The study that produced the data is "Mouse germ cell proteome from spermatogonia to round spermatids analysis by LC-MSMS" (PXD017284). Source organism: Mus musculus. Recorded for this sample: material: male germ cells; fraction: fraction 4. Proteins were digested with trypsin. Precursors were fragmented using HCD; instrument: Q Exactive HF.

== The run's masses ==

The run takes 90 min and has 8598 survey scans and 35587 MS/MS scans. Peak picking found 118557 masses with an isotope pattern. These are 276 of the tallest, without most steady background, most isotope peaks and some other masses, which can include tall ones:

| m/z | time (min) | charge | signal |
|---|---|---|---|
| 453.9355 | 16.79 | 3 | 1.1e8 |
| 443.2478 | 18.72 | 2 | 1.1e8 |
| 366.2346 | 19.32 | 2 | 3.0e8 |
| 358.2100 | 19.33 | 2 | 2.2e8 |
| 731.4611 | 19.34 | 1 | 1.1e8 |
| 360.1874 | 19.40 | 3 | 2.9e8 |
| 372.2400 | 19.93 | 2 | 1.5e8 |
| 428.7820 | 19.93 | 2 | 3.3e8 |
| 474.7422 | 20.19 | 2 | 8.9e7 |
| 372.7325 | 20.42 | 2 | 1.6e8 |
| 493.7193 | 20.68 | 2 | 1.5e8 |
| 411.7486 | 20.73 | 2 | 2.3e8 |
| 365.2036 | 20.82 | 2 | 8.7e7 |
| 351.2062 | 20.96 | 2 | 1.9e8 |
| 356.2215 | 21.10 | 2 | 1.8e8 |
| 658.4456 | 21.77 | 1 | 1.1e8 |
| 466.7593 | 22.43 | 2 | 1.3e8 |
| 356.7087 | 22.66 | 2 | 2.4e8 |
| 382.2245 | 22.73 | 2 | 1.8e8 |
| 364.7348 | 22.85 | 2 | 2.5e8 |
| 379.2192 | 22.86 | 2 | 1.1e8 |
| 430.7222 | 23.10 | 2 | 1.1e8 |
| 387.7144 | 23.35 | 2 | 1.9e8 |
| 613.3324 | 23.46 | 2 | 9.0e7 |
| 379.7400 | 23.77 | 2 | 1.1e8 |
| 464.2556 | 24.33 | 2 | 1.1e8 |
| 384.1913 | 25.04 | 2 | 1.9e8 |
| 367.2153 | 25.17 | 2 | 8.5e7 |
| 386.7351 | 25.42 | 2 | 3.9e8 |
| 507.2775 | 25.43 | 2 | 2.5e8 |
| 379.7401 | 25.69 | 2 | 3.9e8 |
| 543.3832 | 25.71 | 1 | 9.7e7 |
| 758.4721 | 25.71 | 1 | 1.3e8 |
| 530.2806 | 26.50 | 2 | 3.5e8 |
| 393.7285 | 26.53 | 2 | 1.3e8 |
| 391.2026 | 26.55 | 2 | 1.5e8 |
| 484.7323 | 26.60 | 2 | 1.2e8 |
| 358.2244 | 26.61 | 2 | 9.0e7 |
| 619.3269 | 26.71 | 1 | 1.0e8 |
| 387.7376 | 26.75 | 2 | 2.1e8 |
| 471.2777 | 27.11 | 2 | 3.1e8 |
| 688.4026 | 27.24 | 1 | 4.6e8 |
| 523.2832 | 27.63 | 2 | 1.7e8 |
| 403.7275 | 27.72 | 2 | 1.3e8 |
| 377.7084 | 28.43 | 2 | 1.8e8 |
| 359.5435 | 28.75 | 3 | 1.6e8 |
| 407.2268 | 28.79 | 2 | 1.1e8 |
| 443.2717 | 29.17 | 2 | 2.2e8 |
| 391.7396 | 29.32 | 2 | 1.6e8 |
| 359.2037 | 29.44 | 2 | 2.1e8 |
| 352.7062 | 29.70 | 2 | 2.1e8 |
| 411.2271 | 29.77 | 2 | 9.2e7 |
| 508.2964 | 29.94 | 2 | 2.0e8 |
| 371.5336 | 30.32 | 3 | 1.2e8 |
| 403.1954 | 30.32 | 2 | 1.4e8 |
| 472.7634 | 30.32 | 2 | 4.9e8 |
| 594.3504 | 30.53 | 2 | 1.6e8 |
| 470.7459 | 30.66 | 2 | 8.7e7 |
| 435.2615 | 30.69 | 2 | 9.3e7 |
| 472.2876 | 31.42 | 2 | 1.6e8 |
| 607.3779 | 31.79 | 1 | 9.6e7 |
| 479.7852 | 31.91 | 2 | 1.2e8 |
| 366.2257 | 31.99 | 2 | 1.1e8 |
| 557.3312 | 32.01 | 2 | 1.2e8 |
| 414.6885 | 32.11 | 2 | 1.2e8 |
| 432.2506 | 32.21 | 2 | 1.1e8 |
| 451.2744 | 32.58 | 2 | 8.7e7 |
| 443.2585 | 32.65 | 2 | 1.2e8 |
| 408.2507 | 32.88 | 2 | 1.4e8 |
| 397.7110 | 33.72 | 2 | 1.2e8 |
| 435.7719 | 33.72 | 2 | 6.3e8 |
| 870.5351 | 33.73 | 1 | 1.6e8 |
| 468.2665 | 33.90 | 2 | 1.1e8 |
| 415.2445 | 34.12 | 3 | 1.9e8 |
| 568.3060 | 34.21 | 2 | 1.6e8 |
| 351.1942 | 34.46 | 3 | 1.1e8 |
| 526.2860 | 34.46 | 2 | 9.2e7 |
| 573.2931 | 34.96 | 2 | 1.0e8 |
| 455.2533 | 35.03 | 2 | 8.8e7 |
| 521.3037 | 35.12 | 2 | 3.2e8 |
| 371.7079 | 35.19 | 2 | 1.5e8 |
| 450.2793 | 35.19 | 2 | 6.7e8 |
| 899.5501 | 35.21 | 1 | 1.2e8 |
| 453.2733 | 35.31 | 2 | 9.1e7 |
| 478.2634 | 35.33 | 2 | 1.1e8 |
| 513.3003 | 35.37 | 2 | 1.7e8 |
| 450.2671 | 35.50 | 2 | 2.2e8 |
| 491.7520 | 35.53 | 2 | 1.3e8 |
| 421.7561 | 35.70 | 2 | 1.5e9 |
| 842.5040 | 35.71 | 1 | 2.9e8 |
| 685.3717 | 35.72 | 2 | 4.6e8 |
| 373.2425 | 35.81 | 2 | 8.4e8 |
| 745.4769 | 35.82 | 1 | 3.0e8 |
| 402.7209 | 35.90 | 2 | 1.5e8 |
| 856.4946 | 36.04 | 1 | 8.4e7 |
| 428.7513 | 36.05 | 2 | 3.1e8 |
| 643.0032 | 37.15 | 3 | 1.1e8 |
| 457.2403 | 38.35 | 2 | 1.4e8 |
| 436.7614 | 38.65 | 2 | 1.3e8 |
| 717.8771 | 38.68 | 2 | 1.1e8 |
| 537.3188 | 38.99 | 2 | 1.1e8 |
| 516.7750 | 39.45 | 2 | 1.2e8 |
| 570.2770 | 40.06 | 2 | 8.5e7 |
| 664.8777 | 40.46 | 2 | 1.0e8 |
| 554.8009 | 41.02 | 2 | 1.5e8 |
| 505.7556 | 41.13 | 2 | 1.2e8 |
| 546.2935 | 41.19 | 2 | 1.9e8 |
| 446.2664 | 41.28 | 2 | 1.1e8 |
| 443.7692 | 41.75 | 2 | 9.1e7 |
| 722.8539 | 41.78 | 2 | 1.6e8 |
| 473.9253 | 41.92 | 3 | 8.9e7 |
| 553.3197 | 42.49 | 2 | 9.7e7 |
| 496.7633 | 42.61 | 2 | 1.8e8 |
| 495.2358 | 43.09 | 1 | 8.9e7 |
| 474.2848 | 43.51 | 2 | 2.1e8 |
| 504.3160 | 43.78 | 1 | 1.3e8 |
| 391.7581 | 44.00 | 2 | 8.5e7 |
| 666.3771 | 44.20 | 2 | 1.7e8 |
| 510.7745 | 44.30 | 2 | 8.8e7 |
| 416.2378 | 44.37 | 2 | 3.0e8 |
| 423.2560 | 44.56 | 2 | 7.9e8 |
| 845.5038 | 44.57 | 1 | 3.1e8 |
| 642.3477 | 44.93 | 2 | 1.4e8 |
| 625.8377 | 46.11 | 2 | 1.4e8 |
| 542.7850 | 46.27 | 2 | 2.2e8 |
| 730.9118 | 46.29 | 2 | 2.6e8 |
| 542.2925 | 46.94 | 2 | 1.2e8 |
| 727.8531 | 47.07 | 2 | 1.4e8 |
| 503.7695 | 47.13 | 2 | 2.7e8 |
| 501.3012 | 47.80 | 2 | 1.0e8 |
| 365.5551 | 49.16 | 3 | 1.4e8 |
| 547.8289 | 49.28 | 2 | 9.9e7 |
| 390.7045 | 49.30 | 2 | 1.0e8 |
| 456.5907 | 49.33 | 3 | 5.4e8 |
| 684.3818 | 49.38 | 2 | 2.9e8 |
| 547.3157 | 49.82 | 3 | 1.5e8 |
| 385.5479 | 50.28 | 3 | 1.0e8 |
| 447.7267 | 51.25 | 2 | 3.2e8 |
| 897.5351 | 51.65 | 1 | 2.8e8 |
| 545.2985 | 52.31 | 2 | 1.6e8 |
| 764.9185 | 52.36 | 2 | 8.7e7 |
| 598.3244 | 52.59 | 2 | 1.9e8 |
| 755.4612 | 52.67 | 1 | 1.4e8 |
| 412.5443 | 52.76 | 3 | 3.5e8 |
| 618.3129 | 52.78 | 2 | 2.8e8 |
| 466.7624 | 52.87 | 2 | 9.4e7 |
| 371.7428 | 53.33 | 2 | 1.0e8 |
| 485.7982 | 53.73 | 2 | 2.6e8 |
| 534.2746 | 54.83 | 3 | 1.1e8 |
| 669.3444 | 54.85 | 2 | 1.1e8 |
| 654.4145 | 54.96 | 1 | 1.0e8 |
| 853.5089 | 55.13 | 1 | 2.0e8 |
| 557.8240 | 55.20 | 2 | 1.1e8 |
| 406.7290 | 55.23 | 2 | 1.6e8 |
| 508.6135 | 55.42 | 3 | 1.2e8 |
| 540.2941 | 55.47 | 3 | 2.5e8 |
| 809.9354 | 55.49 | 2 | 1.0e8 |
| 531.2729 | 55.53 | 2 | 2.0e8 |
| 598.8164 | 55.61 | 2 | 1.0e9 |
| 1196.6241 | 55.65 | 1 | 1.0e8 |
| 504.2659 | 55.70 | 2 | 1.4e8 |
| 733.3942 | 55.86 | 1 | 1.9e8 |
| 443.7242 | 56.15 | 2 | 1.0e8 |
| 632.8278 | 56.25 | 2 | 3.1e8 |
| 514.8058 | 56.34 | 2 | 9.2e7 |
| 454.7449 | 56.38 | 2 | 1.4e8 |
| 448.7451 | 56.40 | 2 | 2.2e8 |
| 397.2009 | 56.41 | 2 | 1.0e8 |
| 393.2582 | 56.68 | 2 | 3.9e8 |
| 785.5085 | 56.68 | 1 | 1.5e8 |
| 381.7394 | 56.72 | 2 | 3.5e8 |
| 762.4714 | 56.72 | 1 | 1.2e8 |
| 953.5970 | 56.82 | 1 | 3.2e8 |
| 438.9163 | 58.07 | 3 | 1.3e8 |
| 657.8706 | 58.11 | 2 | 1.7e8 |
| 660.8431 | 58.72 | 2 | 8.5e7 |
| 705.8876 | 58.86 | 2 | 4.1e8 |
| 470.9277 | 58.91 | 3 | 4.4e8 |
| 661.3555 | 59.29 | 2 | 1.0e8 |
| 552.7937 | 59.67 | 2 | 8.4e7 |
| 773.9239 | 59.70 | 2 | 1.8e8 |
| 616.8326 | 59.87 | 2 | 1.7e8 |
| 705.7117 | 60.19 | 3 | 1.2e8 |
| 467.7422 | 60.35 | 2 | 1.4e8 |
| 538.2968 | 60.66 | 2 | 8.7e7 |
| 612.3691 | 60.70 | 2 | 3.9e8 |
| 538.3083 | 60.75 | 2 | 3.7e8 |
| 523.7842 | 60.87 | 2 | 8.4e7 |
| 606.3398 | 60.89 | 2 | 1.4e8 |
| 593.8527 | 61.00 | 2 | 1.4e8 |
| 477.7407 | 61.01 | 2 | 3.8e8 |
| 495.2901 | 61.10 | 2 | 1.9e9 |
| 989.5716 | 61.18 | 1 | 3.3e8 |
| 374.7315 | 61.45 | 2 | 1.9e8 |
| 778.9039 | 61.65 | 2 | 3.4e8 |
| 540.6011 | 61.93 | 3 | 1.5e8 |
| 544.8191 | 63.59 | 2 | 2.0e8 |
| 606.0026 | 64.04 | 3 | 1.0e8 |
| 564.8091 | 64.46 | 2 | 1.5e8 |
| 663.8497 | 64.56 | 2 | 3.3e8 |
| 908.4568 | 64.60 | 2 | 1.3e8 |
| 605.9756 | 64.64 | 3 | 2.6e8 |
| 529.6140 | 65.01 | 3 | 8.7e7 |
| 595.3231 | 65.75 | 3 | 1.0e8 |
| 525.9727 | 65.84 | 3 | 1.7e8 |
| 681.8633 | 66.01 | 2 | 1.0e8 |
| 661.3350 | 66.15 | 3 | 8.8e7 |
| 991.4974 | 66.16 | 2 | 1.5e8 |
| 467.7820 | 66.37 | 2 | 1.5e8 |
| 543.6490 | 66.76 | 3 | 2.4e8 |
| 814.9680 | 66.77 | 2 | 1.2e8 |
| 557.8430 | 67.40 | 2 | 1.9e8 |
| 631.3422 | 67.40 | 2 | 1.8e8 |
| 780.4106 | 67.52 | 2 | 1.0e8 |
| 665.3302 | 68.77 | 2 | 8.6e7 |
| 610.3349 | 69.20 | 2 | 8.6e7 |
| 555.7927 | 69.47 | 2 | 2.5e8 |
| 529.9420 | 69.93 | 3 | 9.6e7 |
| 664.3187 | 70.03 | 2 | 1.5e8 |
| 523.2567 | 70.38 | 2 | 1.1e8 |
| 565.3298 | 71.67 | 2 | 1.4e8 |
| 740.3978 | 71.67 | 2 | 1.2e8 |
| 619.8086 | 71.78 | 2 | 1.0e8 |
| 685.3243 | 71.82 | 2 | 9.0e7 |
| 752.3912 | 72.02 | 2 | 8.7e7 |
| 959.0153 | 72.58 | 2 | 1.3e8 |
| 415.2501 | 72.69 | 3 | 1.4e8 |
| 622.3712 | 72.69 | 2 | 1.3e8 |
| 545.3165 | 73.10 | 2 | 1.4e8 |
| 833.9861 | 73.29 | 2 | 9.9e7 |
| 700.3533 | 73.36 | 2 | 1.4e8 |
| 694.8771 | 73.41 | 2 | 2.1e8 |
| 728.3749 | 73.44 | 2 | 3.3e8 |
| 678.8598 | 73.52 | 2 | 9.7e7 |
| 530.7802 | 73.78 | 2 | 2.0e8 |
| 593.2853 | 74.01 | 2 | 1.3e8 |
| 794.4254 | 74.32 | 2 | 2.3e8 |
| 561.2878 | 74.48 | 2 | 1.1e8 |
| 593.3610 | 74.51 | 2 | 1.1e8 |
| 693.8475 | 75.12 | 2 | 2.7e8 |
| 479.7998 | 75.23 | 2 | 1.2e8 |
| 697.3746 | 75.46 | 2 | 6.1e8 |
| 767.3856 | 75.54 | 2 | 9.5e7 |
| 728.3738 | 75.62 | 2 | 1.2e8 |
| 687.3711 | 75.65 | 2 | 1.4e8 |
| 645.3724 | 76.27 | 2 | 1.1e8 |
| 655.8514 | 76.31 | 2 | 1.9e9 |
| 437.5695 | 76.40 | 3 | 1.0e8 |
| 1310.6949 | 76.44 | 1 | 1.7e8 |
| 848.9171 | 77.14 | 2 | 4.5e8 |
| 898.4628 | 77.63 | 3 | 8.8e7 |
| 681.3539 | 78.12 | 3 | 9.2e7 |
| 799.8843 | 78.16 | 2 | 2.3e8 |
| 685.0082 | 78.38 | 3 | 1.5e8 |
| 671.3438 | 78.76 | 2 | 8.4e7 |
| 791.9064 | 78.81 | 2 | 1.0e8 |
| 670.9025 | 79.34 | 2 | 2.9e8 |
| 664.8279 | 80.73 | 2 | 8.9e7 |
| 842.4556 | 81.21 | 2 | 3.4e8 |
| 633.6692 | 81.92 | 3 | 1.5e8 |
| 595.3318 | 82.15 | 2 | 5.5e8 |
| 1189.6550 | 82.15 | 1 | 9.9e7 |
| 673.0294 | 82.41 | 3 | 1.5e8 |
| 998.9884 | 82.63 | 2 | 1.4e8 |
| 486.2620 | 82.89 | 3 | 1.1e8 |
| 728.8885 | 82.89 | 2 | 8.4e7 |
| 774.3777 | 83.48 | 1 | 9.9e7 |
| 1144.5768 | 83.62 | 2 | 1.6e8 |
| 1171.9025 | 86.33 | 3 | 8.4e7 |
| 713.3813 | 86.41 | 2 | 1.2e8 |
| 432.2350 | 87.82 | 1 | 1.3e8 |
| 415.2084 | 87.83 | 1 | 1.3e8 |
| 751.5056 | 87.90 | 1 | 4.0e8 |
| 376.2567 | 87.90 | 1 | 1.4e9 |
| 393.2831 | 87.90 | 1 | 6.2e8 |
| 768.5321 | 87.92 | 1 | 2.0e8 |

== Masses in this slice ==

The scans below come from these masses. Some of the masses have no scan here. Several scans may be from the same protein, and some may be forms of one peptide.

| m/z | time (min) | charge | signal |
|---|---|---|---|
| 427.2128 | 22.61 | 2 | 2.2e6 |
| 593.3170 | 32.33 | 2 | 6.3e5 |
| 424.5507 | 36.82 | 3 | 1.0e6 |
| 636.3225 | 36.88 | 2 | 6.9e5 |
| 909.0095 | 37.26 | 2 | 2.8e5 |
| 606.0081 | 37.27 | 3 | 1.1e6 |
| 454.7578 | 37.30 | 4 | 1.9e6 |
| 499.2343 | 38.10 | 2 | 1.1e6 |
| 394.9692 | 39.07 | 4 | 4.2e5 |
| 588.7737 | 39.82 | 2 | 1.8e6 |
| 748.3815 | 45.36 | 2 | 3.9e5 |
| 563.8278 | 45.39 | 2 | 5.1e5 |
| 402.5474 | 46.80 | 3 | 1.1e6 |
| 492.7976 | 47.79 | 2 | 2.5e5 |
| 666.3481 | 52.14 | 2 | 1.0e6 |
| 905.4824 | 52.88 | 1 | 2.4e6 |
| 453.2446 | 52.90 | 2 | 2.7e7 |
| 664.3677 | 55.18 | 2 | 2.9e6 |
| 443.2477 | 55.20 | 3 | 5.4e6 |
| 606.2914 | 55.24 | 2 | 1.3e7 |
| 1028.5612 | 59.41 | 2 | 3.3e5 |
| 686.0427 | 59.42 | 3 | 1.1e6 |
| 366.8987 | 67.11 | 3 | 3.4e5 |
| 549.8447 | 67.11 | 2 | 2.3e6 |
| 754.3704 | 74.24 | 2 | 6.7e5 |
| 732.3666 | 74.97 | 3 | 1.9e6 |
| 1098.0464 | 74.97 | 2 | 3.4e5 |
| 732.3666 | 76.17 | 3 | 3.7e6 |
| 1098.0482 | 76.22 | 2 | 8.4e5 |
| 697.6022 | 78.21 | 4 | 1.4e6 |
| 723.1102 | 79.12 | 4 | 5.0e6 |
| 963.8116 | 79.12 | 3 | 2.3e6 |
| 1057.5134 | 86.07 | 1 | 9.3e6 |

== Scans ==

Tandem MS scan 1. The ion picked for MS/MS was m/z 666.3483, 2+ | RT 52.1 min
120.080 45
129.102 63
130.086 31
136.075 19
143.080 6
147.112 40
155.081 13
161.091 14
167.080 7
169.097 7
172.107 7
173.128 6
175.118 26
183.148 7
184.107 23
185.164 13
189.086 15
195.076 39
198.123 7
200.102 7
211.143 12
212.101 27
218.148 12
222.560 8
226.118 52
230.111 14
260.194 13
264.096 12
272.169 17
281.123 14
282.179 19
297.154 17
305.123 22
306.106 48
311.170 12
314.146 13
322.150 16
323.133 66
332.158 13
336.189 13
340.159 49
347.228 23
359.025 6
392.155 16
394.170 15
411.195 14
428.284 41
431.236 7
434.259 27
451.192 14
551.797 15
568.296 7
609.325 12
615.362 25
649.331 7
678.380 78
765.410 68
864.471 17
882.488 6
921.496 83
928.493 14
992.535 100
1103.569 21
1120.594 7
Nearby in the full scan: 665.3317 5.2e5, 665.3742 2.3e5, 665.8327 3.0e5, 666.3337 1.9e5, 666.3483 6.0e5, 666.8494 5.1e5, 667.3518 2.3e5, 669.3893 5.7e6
Sequence: NPQAGVSPFSSLK (very high)
Explained peaks:
120.080  F immonium
129.102  y1-H2O
130.086  y1-NH3
147.112  y1
172.107  int(QA-CO)
184.107  a2
195.076  b2-NH3
198.123  int(PQ-CO)
200.102  int(QA)
212.101  b2
226.118  int(PQ)
260.194  y2
297.154  int(PQA)
314.146  int(SPF-H2O)
322.150  b3-H2O
323.133  b3-NH3
332.158  int(SPF)
340.159  b3
347.228  y3
394.170  b4-NH3
411.195  b4
434.259  y4
451.192  b5-NH3
551.797  y11-H2O++
609.325  y12++
678.380  y6
765.410  y7
864.471  y8
921.496  y9
992.535  y10
1103.569  y11-NH3
1120.594  y11

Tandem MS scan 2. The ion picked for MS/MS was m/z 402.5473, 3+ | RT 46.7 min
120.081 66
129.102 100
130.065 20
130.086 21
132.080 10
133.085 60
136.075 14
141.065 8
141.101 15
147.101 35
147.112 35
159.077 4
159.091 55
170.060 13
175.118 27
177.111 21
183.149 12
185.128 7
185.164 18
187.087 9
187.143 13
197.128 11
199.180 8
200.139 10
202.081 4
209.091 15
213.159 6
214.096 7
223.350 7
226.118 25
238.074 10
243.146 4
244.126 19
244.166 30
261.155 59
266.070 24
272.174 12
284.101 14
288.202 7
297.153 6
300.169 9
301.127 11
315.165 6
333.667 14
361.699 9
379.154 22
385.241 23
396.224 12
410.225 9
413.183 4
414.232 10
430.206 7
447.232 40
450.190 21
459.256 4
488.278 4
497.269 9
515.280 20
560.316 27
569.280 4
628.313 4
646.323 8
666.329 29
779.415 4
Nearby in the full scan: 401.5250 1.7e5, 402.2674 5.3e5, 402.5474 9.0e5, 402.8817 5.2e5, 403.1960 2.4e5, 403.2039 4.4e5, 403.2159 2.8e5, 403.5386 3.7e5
Sequence: ADKVTMLWNK (very high)
Explained peaks:
129.102  y1-H2O
130.086  y1-NH3
147.112  y1
159.077  a2
159.091  W immonium
243.146  y2-H2O
244.126  y2-NH3
261.155  y2
297.153  b3-H2O
315.165  b3
396.224  b4-H2O
414.232  b4
430.206  y3-NH3
447.232  y3
497.269  b5-H2O
515.280  b5
560.316  y4
628.313  b6-H2O
646.323  b6

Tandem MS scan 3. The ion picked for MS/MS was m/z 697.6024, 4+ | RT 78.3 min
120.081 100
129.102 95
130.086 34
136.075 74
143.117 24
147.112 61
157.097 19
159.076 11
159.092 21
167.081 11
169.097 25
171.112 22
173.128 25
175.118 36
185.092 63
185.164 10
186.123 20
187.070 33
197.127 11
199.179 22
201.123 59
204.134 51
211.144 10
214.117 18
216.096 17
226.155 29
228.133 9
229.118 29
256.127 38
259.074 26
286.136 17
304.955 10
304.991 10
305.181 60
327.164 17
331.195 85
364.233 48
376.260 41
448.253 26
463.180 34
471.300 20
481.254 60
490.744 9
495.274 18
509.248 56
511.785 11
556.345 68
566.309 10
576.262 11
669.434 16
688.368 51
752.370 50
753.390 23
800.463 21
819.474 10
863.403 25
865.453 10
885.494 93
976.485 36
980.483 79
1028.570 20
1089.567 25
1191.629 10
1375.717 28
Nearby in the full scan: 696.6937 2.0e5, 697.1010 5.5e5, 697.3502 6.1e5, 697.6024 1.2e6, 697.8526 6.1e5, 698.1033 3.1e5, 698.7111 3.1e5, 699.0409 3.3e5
Sequence: ILHMAEGIDIGEMPSYDLMLPKPSK via the M+2 peak (very high)
Explained peaks:
129.102  y1-H2O
130.086  y1-NH3
136.075  Y immonium
147.112  y1
157.097  y3-H2O++
186.123  y5+++
199.179  a2
286.136  int(GID)
331.195  y3
364.233  b3
463.180  int(PSYD)
490.744  b9++
495.274  b4
556.345  y5
566.309  b5
576.262  int(PSYDL)
669.434  y6
688.368  y12++
752.370  b7
800.463  y7
865.453  b8
980.483  b9
1028.570  y9
1191.629  y10
1375.717  y12

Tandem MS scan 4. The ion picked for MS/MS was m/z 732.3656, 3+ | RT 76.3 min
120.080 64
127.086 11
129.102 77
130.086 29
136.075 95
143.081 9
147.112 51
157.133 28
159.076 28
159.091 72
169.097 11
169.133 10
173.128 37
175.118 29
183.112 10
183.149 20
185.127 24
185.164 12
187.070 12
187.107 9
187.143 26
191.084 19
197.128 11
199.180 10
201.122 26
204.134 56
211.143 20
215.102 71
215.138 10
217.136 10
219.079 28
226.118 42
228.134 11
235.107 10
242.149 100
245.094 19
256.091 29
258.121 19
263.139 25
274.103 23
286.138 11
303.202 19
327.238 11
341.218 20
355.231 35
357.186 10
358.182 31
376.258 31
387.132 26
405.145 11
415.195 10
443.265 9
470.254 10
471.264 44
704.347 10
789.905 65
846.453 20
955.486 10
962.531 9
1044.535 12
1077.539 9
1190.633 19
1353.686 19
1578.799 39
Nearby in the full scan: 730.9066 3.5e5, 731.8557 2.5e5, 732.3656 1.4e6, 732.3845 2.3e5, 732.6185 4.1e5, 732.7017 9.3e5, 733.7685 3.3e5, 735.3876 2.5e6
Sequence: VN(deam)ASMLPQYIDRPVC(cam)FVGK (very high)
Explained peaks:
120.080  F immonium
129.102  y1-H2O
130.086  y1-NH3
136.075  Y immonium
147.112  y1
187.107  a2
204.134  y2
215.102  b2
256.091  int(N(deam)AS-H2O)
274.103  int(N(deam)AS)
286.138  b3
303.202  y3
405.145  int(N(deam)ASM)
789.905  y13++
846.453  y14++
955.486  y16++
962.531  y8
1077.539  y9
1190.633  y10
1353.686  y11
1578.799  y13

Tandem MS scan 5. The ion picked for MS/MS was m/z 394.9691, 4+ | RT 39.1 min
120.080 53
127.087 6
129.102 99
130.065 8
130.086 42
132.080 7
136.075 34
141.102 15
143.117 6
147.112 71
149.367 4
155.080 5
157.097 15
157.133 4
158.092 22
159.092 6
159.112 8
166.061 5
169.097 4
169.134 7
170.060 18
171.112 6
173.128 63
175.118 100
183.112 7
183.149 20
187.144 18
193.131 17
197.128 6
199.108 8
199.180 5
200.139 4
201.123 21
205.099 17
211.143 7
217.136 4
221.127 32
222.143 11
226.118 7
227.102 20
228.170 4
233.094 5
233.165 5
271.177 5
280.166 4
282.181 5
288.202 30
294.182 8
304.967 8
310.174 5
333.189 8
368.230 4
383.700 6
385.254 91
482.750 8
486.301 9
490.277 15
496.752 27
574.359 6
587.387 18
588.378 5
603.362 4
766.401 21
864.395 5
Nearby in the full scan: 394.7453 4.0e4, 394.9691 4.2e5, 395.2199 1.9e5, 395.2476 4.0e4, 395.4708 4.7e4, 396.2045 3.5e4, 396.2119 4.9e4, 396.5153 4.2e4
Sequence: KNLC(cam)IHPEVTPLR (very high)
Explained peaks:
158.092  y1-NH3
175.118  y1
193.131  y3++
226.118  b2-NH3
271.177  y2-NH3
288.202  y2
368.230  y3-NH3
383.700  b6++
385.254  y3
486.301  y4
496.752  b8++
766.401  b6

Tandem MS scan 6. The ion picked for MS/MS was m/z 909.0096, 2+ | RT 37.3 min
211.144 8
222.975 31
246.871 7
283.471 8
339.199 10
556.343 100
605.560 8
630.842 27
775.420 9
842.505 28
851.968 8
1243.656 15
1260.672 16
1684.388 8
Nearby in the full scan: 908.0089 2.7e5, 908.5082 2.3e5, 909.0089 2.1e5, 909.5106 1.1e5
Sequence: RRPLHDSVALDPLQAK via the M+1 peak (low)
Explained peaks:
211.144  int(PL)
556.343  y5
630.842  b11++
775.420  b6
1243.656  b11-NH3
1260.672  b11

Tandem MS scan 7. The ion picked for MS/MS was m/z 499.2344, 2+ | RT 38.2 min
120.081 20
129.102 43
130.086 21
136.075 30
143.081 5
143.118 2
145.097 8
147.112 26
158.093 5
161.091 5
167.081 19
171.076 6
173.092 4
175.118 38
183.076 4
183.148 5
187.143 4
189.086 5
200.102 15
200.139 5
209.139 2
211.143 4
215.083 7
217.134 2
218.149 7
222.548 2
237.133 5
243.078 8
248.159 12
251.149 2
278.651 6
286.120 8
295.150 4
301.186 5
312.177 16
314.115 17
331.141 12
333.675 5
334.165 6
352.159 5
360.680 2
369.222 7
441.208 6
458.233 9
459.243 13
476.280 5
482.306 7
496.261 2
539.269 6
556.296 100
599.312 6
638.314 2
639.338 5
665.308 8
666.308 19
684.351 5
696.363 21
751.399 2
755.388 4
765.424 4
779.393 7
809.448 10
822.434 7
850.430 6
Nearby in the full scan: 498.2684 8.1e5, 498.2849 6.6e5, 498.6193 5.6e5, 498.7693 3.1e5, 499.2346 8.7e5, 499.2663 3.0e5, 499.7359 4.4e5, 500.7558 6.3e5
Sequence: (pyro)-QMAQPFHR (very high)
Explained peaks:
120.081  F immonium
158.093  y1-NH3
175.118  y1
215.083  a2
243.078  b2
278.651  y4++
286.120  a3
295.150  y2-NH3
312.177  y2
314.115  b3
331.141  int(MAQ)
334.165  y5-NH3++
459.243  y3
539.269  y4-NH3
556.296  y4
684.351  y5
755.388  y6

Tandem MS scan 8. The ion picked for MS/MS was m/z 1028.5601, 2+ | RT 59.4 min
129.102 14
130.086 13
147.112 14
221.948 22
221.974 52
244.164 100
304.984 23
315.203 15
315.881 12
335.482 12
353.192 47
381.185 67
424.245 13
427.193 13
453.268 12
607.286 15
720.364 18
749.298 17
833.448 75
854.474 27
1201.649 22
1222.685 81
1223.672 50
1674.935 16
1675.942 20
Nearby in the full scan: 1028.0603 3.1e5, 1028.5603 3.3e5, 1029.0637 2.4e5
Sequence: VGSHPELLPSIAPSQNLAPK via the M+1 peak (high)
Explained peaks:
129.102  a2
130.086  y1-NH3
147.112  y1
244.164  y2
315.203  y3
353.192  a4
381.185  b4
427.193  int(PSQN)
453.268  int(PELL)
607.286  b6
720.364  b7
833.448  b8
854.474  y8
1201.649  b12
1222.685  y12
1674.935  y16
1675.942  y16 M+1

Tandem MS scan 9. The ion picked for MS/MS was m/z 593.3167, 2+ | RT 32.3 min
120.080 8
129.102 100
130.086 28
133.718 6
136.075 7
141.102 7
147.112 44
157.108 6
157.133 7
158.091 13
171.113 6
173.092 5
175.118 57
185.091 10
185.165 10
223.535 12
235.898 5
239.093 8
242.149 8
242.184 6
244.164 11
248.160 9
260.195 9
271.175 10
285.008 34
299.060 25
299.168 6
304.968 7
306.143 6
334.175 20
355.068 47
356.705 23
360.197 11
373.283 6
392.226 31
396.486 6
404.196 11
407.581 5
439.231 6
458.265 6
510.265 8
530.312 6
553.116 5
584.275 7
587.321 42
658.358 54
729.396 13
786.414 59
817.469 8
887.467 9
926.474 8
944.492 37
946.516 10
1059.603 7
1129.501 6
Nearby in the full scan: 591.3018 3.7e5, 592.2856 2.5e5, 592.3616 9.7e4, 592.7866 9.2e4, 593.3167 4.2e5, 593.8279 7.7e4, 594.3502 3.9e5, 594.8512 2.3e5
Sequence: AGLGTGAAGGIGAGR (very high)
Explained peaks:
157.108  y1-H2O
158.091  y1-NH3
175.118  y1
242.149  b3
271.175  a4
299.168  b4
360.197  y4
439.231  b6-H2O
510.265  b7-H2O
530.312  y6
587.321  y7
658.358  y8
729.396  y9
786.414  y10
887.467  y11
926.474  y12-H2O
944.492  y12

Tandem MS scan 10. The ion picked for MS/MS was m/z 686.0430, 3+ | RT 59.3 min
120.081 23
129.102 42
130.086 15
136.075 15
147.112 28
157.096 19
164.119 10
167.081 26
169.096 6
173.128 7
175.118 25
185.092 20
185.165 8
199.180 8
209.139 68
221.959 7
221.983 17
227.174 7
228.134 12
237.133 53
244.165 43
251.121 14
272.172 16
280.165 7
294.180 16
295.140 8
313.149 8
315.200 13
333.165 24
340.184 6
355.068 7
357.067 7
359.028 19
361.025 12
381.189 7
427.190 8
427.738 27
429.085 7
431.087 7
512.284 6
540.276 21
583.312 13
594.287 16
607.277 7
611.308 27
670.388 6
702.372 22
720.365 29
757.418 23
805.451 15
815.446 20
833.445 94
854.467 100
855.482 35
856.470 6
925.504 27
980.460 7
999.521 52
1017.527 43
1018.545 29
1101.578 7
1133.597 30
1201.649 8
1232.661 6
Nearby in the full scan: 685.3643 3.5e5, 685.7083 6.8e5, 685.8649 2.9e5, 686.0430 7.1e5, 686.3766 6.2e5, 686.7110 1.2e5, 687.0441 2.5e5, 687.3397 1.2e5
Sequence: VGSHPELLPSIAPSQNLAPK via the M+1 peak (very high)
Explained peaks:
129.102  a2
130.086  y1-NH3
147.112  y1
157.096  b2
167.081  int(PS-H2O)
169.096  int(AP)
185.092  int(PS)
199.180  int(LL-CO)
227.174  int(LL)
228.134  int(NL)
244.165  y2
295.140  b6-H2O++
313.149  int(PSQ)
315.200  y3
340.184  int(PEL)
381.189  b4
427.190  int(PSQN)
427.738  y8++
540.276  int(PSQNL)
607.277  b6
611.308  int(PSQNLA)
670.388  y6
720.365  b7
757.418  y7
805.451  a8
815.446  b8-H2O
833.445  b8
854.467  y8
925.504  y9
999.521  b10-H2O
1017.527  b10
1201.649  b12

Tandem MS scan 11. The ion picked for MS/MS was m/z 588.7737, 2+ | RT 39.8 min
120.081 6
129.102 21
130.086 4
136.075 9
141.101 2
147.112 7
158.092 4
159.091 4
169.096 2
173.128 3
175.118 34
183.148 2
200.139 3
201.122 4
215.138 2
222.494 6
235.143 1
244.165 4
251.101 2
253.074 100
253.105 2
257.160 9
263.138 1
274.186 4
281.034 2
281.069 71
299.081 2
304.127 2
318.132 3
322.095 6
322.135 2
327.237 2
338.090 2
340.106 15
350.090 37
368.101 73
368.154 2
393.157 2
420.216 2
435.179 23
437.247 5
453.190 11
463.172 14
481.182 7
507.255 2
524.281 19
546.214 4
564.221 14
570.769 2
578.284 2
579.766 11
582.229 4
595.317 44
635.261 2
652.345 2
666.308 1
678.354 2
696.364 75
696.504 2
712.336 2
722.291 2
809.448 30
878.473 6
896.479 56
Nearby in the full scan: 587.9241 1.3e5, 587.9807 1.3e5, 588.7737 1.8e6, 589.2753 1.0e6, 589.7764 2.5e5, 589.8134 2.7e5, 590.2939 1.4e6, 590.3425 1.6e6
Sequence: C(pyrocam)HSLTASYVR (moderate)
Explained peaks:
136.075  Y immonium
158.092  y1-NH3
173.128  int(SL-CO)
175.118  y1
201.122  int(SL)
215.138  int(LT)
235.143  int(YV-CO)
251.101  int(SY)
253.074  a2
257.160  y2-NH3
263.138  int(YV)
274.186  y2
281.069  b2
318.132  b6-H2O++
340.106  a3
350.090  b3-H2O
368.101  b3
437.247  y3
453.190  a4
463.172  b4-H2O
481.182  b4
507.255  y4-NH3
524.281  y4
564.221  b5-H2O
579.766  prec-H2O++
582.229  b5
595.317  y5
635.261  b6-H2O
678.354  y6-H2O
696.364  y6
722.291  b7-H2O
809.448  y7
878.473  y8-H2O
896.479  y8

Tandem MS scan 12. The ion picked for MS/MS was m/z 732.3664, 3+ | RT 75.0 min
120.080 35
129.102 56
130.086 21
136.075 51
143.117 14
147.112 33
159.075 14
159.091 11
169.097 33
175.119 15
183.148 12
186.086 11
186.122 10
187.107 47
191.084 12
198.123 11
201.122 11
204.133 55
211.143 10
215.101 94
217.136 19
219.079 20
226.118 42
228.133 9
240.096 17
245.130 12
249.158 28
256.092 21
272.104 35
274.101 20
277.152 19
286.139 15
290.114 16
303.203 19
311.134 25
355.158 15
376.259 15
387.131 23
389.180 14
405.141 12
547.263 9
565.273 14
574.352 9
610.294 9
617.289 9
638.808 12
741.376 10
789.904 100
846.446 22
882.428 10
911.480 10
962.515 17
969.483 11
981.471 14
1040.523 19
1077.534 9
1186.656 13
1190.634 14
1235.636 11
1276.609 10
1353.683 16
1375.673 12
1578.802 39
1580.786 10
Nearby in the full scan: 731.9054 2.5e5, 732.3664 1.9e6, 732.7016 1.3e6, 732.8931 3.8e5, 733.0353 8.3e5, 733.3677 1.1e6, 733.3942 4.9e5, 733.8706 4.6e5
The same precursor as scan 4. The peaks in common include scan 4's y3, y8, y9, y10, y11, y13, y13++ and y14++.
Sequence: VN(deam)ASMLPQYIDRPVC(cam)FVGK (very high)
Explained peaks:
120.080  F immonium
129.102  y1-H2O
130.086  y1-NH3
136.075  Y immonium
147.112  y1
159.075  int(AS)
183.148  int(LP-CO)
186.122  y2-H2O
187.107  a2
191.084  int(SM-CO)
198.123  int(PQ-CO)
204.133  y2
211.143  int(LP)
215.101  b2
217.136  int(ML-CO)
219.079  int(SM)
226.118  int(PQ)
245.130  int(ML)
249.158  int(YI-CO)
256.092  int(N(deam)AS-H2O)
272.104  int(ASM-H2O)
274.101  int(N(deam)AS)
277.152  int(YI)
286.139  b3
290.114  int(ASM)
303.203  y3
355.158  b4-H2O
389.180  int(PQY)
405.141  int(N(deam)ASM)
610.294  y5
617.289  b6
741.376  y12++
789.904  y13++
846.446  y14++
962.515  y8
1077.534  y9
1190.634  y10
1353.683  y11
1578.802  y13

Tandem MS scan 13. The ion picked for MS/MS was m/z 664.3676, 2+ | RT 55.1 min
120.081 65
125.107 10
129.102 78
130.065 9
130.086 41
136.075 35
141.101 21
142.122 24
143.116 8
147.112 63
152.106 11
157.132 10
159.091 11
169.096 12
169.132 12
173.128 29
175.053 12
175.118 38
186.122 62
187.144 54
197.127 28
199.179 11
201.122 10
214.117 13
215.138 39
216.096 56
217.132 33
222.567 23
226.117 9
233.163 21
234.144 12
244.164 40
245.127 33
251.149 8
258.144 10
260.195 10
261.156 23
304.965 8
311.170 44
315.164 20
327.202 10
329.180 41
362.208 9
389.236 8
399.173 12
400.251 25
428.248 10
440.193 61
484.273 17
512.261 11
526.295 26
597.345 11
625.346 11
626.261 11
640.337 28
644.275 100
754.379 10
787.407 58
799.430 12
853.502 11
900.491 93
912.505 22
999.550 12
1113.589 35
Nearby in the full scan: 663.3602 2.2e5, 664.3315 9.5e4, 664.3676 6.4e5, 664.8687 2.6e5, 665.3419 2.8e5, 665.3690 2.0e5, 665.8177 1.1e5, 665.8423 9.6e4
Sequence: LTNVLFNHLEK (very high)
Explained peaks:
120.081  F immonium
129.102  y1-H2O
130.086  y1-NH3
147.112  y1
187.144  a2
197.127  b2-H2O
215.138  b2
258.144  y2-H2O
311.170  b3-H2O
315.164  int(TNV)
327.202  int(NVL)
329.180  b3
389.236  y3
399.173  int(FNH)
400.251  a4
428.248  b4
512.261  int(LFNH)
526.295  y4
640.337  y5
787.407  y6
900.491  y7
999.550  y8
1113.589  y9

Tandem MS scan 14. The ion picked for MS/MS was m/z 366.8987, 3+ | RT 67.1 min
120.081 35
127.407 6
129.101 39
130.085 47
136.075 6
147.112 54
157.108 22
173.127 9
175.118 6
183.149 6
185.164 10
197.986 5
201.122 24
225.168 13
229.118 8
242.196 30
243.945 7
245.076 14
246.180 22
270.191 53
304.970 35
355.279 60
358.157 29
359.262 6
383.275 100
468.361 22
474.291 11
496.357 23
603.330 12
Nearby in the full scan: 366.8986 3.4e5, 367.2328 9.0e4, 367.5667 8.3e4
Sequence: RLLLEDLVK (very high)
Explained peaks:
129.101  y1-H2O
130.085  y1-NH3
147.112  y1
201.122  int(DL-CO)
229.118  int(DL)
242.196  a2
245.076  int(ED)
246.180  y2
270.191  b2
355.279  a3
358.157  int(LED)
359.262  y3
383.275  b3
468.361  a4
474.291  y4
496.357  b4
603.330  y5

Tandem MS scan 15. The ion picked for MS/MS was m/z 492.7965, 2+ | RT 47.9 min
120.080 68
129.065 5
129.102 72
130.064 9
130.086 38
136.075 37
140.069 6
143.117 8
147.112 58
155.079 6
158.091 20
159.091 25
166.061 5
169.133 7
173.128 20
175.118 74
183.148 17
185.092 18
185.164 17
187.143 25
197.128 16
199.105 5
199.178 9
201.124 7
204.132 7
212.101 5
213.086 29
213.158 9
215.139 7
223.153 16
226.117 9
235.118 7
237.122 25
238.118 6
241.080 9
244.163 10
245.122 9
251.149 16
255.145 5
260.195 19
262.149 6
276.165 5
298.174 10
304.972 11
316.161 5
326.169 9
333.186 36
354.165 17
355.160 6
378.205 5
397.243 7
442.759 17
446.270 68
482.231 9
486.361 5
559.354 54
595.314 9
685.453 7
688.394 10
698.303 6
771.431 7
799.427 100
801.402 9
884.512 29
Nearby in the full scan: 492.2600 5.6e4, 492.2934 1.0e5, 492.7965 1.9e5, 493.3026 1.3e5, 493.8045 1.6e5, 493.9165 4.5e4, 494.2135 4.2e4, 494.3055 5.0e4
Sequence: unidentified

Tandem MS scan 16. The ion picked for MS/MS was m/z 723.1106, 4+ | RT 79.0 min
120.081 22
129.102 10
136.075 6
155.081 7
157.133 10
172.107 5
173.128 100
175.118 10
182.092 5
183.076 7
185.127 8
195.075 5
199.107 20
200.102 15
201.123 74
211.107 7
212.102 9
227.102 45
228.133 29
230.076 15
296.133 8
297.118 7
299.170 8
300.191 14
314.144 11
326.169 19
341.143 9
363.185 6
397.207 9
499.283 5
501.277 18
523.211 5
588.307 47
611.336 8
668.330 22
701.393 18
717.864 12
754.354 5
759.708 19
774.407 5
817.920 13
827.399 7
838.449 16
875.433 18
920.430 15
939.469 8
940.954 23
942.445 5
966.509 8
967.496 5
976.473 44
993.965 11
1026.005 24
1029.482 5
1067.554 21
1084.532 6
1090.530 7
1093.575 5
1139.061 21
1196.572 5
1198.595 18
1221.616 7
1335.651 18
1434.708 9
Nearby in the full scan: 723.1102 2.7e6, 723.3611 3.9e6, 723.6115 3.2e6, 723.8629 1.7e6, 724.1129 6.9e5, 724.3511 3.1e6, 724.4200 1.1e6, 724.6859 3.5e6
Sequence: SLVQANPEVAMDSIVHMTQHISPTQR (very high)
Explained peaks:
172.107  int(QA-CO)
173.128  a2
175.118  y1
199.107  int(PT)
200.102  int(QA)
201.123  b2
212.102  int(NP)
227.102  int(PE)
228.133  int(VQ)
299.170  int(VQA)
300.191  b3
314.144  int(QAN)
326.169  int(PEV)
341.143  int(NPE)
397.207  int(PEVA)
499.283  b5
501.277  y4
588.307  y5
668.330  y11++
701.393  y6
717.864  y12++
759.708  y20+++
774.407  y13++
817.920  y14++
838.449  y7
875.433  y15++
940.954  y16++
966.509  y8
976.473  y17++
1026.005  y18++
1067.554  y9
1090.530  y19++
1139.061  y20++
1198.595  y10
1335.651  y11
1434.708  y12

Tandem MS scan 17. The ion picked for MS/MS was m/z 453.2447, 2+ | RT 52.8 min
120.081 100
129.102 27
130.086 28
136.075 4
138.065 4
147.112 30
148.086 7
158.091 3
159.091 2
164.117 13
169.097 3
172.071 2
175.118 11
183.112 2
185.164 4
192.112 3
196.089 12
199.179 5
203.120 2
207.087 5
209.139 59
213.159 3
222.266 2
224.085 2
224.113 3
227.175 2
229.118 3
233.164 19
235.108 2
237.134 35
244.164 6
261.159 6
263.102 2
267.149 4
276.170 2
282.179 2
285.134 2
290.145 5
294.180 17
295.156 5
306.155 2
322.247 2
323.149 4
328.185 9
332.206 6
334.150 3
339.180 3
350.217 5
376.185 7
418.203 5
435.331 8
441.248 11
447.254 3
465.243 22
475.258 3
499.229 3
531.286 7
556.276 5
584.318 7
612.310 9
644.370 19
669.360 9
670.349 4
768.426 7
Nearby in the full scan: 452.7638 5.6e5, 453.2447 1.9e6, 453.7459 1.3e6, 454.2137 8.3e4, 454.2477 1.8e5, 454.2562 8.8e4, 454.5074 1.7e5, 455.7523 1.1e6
Sequence: HVIDFFK (very high)
Explained peaks:
120.081  F immonium
129.102  y1-H2O
130.086  y1-NH3
147.112  y1
185.164  int(VI-CO)
209.139  a2
213.159  int(VI)
229.118  int(ID)
235.108  int(DF-CO)
237.134  b2
263.102  int(DF)
276.170  y2-H2O
294.180  y2
328.185  int(VID)
332.206  b3-H2O
350.217  b3
376.185  int(IDF)
441.248  y3
465.243  b4
556.276  y4
584.318  a5
612.310  b5
669.360  y5
768.426  y6

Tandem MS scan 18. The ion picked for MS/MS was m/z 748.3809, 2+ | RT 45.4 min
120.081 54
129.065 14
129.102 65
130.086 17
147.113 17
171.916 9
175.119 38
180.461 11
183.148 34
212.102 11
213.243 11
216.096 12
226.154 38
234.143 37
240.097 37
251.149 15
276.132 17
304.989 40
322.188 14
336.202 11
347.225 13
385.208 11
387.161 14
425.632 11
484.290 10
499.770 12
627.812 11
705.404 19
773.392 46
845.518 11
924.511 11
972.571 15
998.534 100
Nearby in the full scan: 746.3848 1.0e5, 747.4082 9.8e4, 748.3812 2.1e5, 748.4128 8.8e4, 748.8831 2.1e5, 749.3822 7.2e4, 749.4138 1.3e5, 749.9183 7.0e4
Sequence: (pyro)-QQFQQQQLHLSK (very high)
Explained peaks:
120.081  F immonium
129.102  y1-H2O
130.086  y1-NH3
147.113  y1
212.102  a2
234.143  y2
240.097  b2
347.225  y3
387.161  b3
484.290  y4

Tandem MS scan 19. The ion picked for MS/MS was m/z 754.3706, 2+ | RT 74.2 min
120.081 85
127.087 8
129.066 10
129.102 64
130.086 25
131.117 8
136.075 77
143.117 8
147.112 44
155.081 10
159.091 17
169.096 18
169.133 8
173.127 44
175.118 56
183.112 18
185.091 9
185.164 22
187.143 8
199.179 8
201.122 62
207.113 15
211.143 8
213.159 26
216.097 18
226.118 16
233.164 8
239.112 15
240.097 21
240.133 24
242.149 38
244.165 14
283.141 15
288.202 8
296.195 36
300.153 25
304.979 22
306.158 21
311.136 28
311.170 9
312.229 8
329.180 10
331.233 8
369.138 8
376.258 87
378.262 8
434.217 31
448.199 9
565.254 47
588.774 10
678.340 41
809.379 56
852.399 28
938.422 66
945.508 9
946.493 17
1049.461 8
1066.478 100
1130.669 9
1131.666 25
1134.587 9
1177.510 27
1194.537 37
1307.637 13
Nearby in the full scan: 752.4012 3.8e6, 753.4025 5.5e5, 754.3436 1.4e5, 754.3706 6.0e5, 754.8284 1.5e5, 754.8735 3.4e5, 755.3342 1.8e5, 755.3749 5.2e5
Sequence: LSLQQEMLMQMR (very high)
Explained peaks:
173.127  a2
175.118  y1
183.112  b2-H2O
201.122  b2
242.149  int(LQ)
296.195  b3-H2O
306.158  y2
311.170  int(SLQ-H2O)
329.180  int(SLQ)
434.217  y3
565.254  y4
678.340  y5
809.379  y6
938.422  y7
1049.461  y8-NH3
1066.478  y8
1177.510  y9-NH3
1194.537  y9

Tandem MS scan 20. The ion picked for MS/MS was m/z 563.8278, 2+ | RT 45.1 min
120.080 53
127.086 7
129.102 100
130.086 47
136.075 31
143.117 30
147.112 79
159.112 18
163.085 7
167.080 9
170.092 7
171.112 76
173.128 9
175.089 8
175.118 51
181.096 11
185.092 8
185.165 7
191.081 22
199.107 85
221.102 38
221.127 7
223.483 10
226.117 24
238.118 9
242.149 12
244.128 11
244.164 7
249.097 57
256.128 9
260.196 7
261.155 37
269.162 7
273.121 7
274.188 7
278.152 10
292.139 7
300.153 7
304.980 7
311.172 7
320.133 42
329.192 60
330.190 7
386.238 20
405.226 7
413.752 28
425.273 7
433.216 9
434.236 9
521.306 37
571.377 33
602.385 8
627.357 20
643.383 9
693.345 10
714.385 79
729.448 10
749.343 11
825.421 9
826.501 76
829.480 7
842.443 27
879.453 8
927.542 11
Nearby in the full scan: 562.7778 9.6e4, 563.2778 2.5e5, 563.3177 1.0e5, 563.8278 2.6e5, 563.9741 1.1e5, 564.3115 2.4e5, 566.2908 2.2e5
Sequence: TPTPSAPTLLK via the M+1 peak (very high)
Explained peaks:
129.102  y1-H2O
130.086  y1-NH3
147.112  y1
171.112  a2
181.096  b2-H2O
199.107  b2
238.118  int(PSA-H2O)
256.128  int(PSA)
260.196  y2
300.153  b3
413.752  y8++
425.273  int(PTLL)
571.377  y5
729.448  y7
826.501  y8
927.542  y9

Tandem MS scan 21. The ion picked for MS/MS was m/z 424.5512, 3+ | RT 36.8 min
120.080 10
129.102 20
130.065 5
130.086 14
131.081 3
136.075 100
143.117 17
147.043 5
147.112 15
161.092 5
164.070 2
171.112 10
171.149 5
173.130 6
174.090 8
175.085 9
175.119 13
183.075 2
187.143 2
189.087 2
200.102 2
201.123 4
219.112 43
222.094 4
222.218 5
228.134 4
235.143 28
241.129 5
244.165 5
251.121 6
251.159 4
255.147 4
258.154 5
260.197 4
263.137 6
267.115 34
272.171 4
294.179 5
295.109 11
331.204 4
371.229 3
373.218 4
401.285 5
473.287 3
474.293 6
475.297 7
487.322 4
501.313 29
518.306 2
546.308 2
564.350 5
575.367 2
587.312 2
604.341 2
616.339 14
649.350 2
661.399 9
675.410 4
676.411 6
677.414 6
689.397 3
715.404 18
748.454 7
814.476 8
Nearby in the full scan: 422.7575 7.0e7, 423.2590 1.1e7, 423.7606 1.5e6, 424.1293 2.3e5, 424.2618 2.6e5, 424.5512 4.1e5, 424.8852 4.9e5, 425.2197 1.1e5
Sequence: YMYVVDTRPK (very high)
Explained peaks:
129.102  y1-H2O
130.086  y1-NH3
136.075  Y immonium
147.112  y1
235.143  int(YV-CO)
244.165  y2
251.159  y4++
258.154  int(TR)
263.137  int(YV)
267.115  a2
295.109  b2
501.313  y4
616.339  y5
715.404  y6
814.476  y7

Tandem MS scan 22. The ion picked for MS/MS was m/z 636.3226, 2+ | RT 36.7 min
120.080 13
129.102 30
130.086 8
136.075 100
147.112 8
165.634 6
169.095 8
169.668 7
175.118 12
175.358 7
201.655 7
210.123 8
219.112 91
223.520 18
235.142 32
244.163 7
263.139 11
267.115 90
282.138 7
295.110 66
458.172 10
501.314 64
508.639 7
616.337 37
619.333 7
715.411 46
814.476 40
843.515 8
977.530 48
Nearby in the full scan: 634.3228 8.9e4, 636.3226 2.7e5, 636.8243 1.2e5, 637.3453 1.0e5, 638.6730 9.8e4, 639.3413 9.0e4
The same neutral mass as scan 21, in a different charge state and at about the same time. The peaks in common include scan 21's b2, y1, y2, y4, y5, y6 and y7.
Sequence: YMYVVDTRPK (very high)
Explained peaks:
129.102  y1-H2O
130.086  y1-NH3
136.075  Y immonium
147.112  y1
235.142  int(YV-CO)
244.163  y2
263.139  int(YV)
267.115  a2
295.110  b2
458.172  b3
501.314  y4
616.337  y5
715.411  y6
814.476  y7
977.530  y8

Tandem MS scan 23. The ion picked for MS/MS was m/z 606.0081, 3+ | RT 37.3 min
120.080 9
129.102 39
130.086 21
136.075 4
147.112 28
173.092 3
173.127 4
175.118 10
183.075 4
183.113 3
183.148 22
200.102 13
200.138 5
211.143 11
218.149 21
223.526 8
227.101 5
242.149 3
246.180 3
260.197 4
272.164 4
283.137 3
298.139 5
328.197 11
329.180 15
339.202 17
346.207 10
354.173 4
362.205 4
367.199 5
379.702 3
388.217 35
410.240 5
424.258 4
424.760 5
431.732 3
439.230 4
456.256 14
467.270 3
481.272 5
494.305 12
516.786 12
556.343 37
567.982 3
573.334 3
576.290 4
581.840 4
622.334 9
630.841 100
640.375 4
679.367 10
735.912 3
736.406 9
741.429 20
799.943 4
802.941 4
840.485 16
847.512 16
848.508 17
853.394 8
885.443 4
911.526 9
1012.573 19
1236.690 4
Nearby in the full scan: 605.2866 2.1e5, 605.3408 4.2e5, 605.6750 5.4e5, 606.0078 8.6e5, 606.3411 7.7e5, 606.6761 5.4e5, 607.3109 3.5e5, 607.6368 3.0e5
Sequence: RRPLHDSVALDPLQAK (very high)
Explained peaks:
129.102  y1-H2O
130.086  y1-NH3
147.112  y1
183.148  int(PL-CO)
200.102  int(QA)
200.138  y2-H2O
211.143  int(PL)
218.149  y2
242.149  int(LQ)
328.197  y3-H2O
329.180  y3-NH3
339.202  int(PLQ)
346.207  y3
379.702  b6-NH3++
388.217  b6++
410.240  int(PLQA)
431.732  b7++
481.272  b8++
516.786  b9++
556.343  y5
573.334  b10++
622.334  b11-NH3++
630.841  b11++
679.367  b12++
735.912  b13++
799.943  b14++

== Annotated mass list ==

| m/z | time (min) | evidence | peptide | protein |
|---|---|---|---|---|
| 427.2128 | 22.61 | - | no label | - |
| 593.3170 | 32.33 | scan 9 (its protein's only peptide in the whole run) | AGLGTGAAGGIGAGR | Auts2 (rests on one peptide) |
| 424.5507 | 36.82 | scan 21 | YMYVVDTRPK | Mtmr6 |
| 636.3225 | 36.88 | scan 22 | YMYVVDTRPK | Mtmr6 |
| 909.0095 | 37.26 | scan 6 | RRPLHDSVALDPLQAK via the M+1 peak (uncertain) | Tcf12, if the peptide is right |
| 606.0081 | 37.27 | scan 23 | RRPLHDSVALDPLQAK | Tcf12 |
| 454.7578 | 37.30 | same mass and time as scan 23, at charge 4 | RRPLHDSVALDPLQAK | Tcf12 |
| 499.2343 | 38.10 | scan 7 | (pyro)-QMAQPFHR | Ercc2 |
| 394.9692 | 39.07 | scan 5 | KNLC(cam)IHPEVTPLR | Ercc2 |
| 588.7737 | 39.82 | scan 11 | C(pyrocam)HSLTASYVR (uncertain) | Ercc2, if the peptide is right |
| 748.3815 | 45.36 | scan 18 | (pyro)-QQFQQQQLHLSK | Hdac4 |
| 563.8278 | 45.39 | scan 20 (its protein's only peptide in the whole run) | TPTPSAPTLLK via the M+1 peak | Ncoa6 (rests on one peptide) |
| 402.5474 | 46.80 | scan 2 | ADKVTMLWNK | Eif2a |
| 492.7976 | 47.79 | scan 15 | no label | - |
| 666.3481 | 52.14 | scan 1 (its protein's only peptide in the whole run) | NPQAGVSPFSSLK | Bcl9l (rests on one peptide) |
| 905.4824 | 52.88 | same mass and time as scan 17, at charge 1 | HVIDFFK | Rbm12 |
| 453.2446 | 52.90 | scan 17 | HVIDFFK | Rbm12 |
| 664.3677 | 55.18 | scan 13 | LTNVLFNHLEK | Rpap3 |
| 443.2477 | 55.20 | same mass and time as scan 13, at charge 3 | LTNVLFNHLEK | Rpap3 |
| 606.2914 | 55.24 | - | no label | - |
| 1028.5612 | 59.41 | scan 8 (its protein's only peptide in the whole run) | VGSHPELLPSIAPSQNLAPK via the M+1 peak | Ncoa6 (rests on one peptide) |
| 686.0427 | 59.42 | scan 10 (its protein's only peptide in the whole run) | VGSHPELLPSIAPSQNLAPK via the M+1 peak | Ncoa6 (rests on one peptide) |
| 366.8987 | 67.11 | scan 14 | RLLLEDLVK | Acaca |
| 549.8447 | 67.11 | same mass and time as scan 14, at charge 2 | RLLLEDLVK | Acaca |
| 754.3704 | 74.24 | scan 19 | LSLQQEMLMQMR | Camsap2 |
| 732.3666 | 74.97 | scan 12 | VN(deam)ASMLPQYIDRPVC(cam)FVGK | Rpa3 |
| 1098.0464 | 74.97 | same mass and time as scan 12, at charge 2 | VN(deam)ASMLPQYIDRPVC(cam)FVGK | Rpa3 |
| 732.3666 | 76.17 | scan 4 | VN(deam)ASMLPQYIDRPVC(cam)FVGK | Rpa3 |
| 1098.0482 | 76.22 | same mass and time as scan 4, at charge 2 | VN(deam)ASMLPQYIDRPVC(cam)FVGK | Rpa3 |
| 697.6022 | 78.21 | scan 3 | ILHMAEGIDIGEMPSYDLMLPKPSK via the M+2 peak | Nkrf |
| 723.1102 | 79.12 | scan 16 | SLVQANPEVAMDSIVHMTQHISPTQR | Acaca |
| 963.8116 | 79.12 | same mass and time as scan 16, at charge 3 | SLVQANPEVAMDSIVHMTQHISPTQR | Acaca |
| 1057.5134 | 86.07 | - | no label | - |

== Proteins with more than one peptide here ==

- Scans 5 and 7: 2 peptides of General transcription and DNA repair factor IIH helicase subunit XPD (Ercc2, O08811). These scans cover residues 113-125 and 723-730 of its 760 residues. Scan 11 may belong here too.
- Scans 8, 10 and 20: 2 peptides of Nuclear receptor coactivator 6 (Ncoa6, Q9JL19). These scans cover residues 1881-1891 and 1957-1976 of its 2067 residues.
- Scans 14 and 16: 2 peptides of Acetyl-CoA carboxylase 1 (Acaca, Q5SWU9). These scans cover residues 2220-2228 and 2305-2330 of its 2345 residues.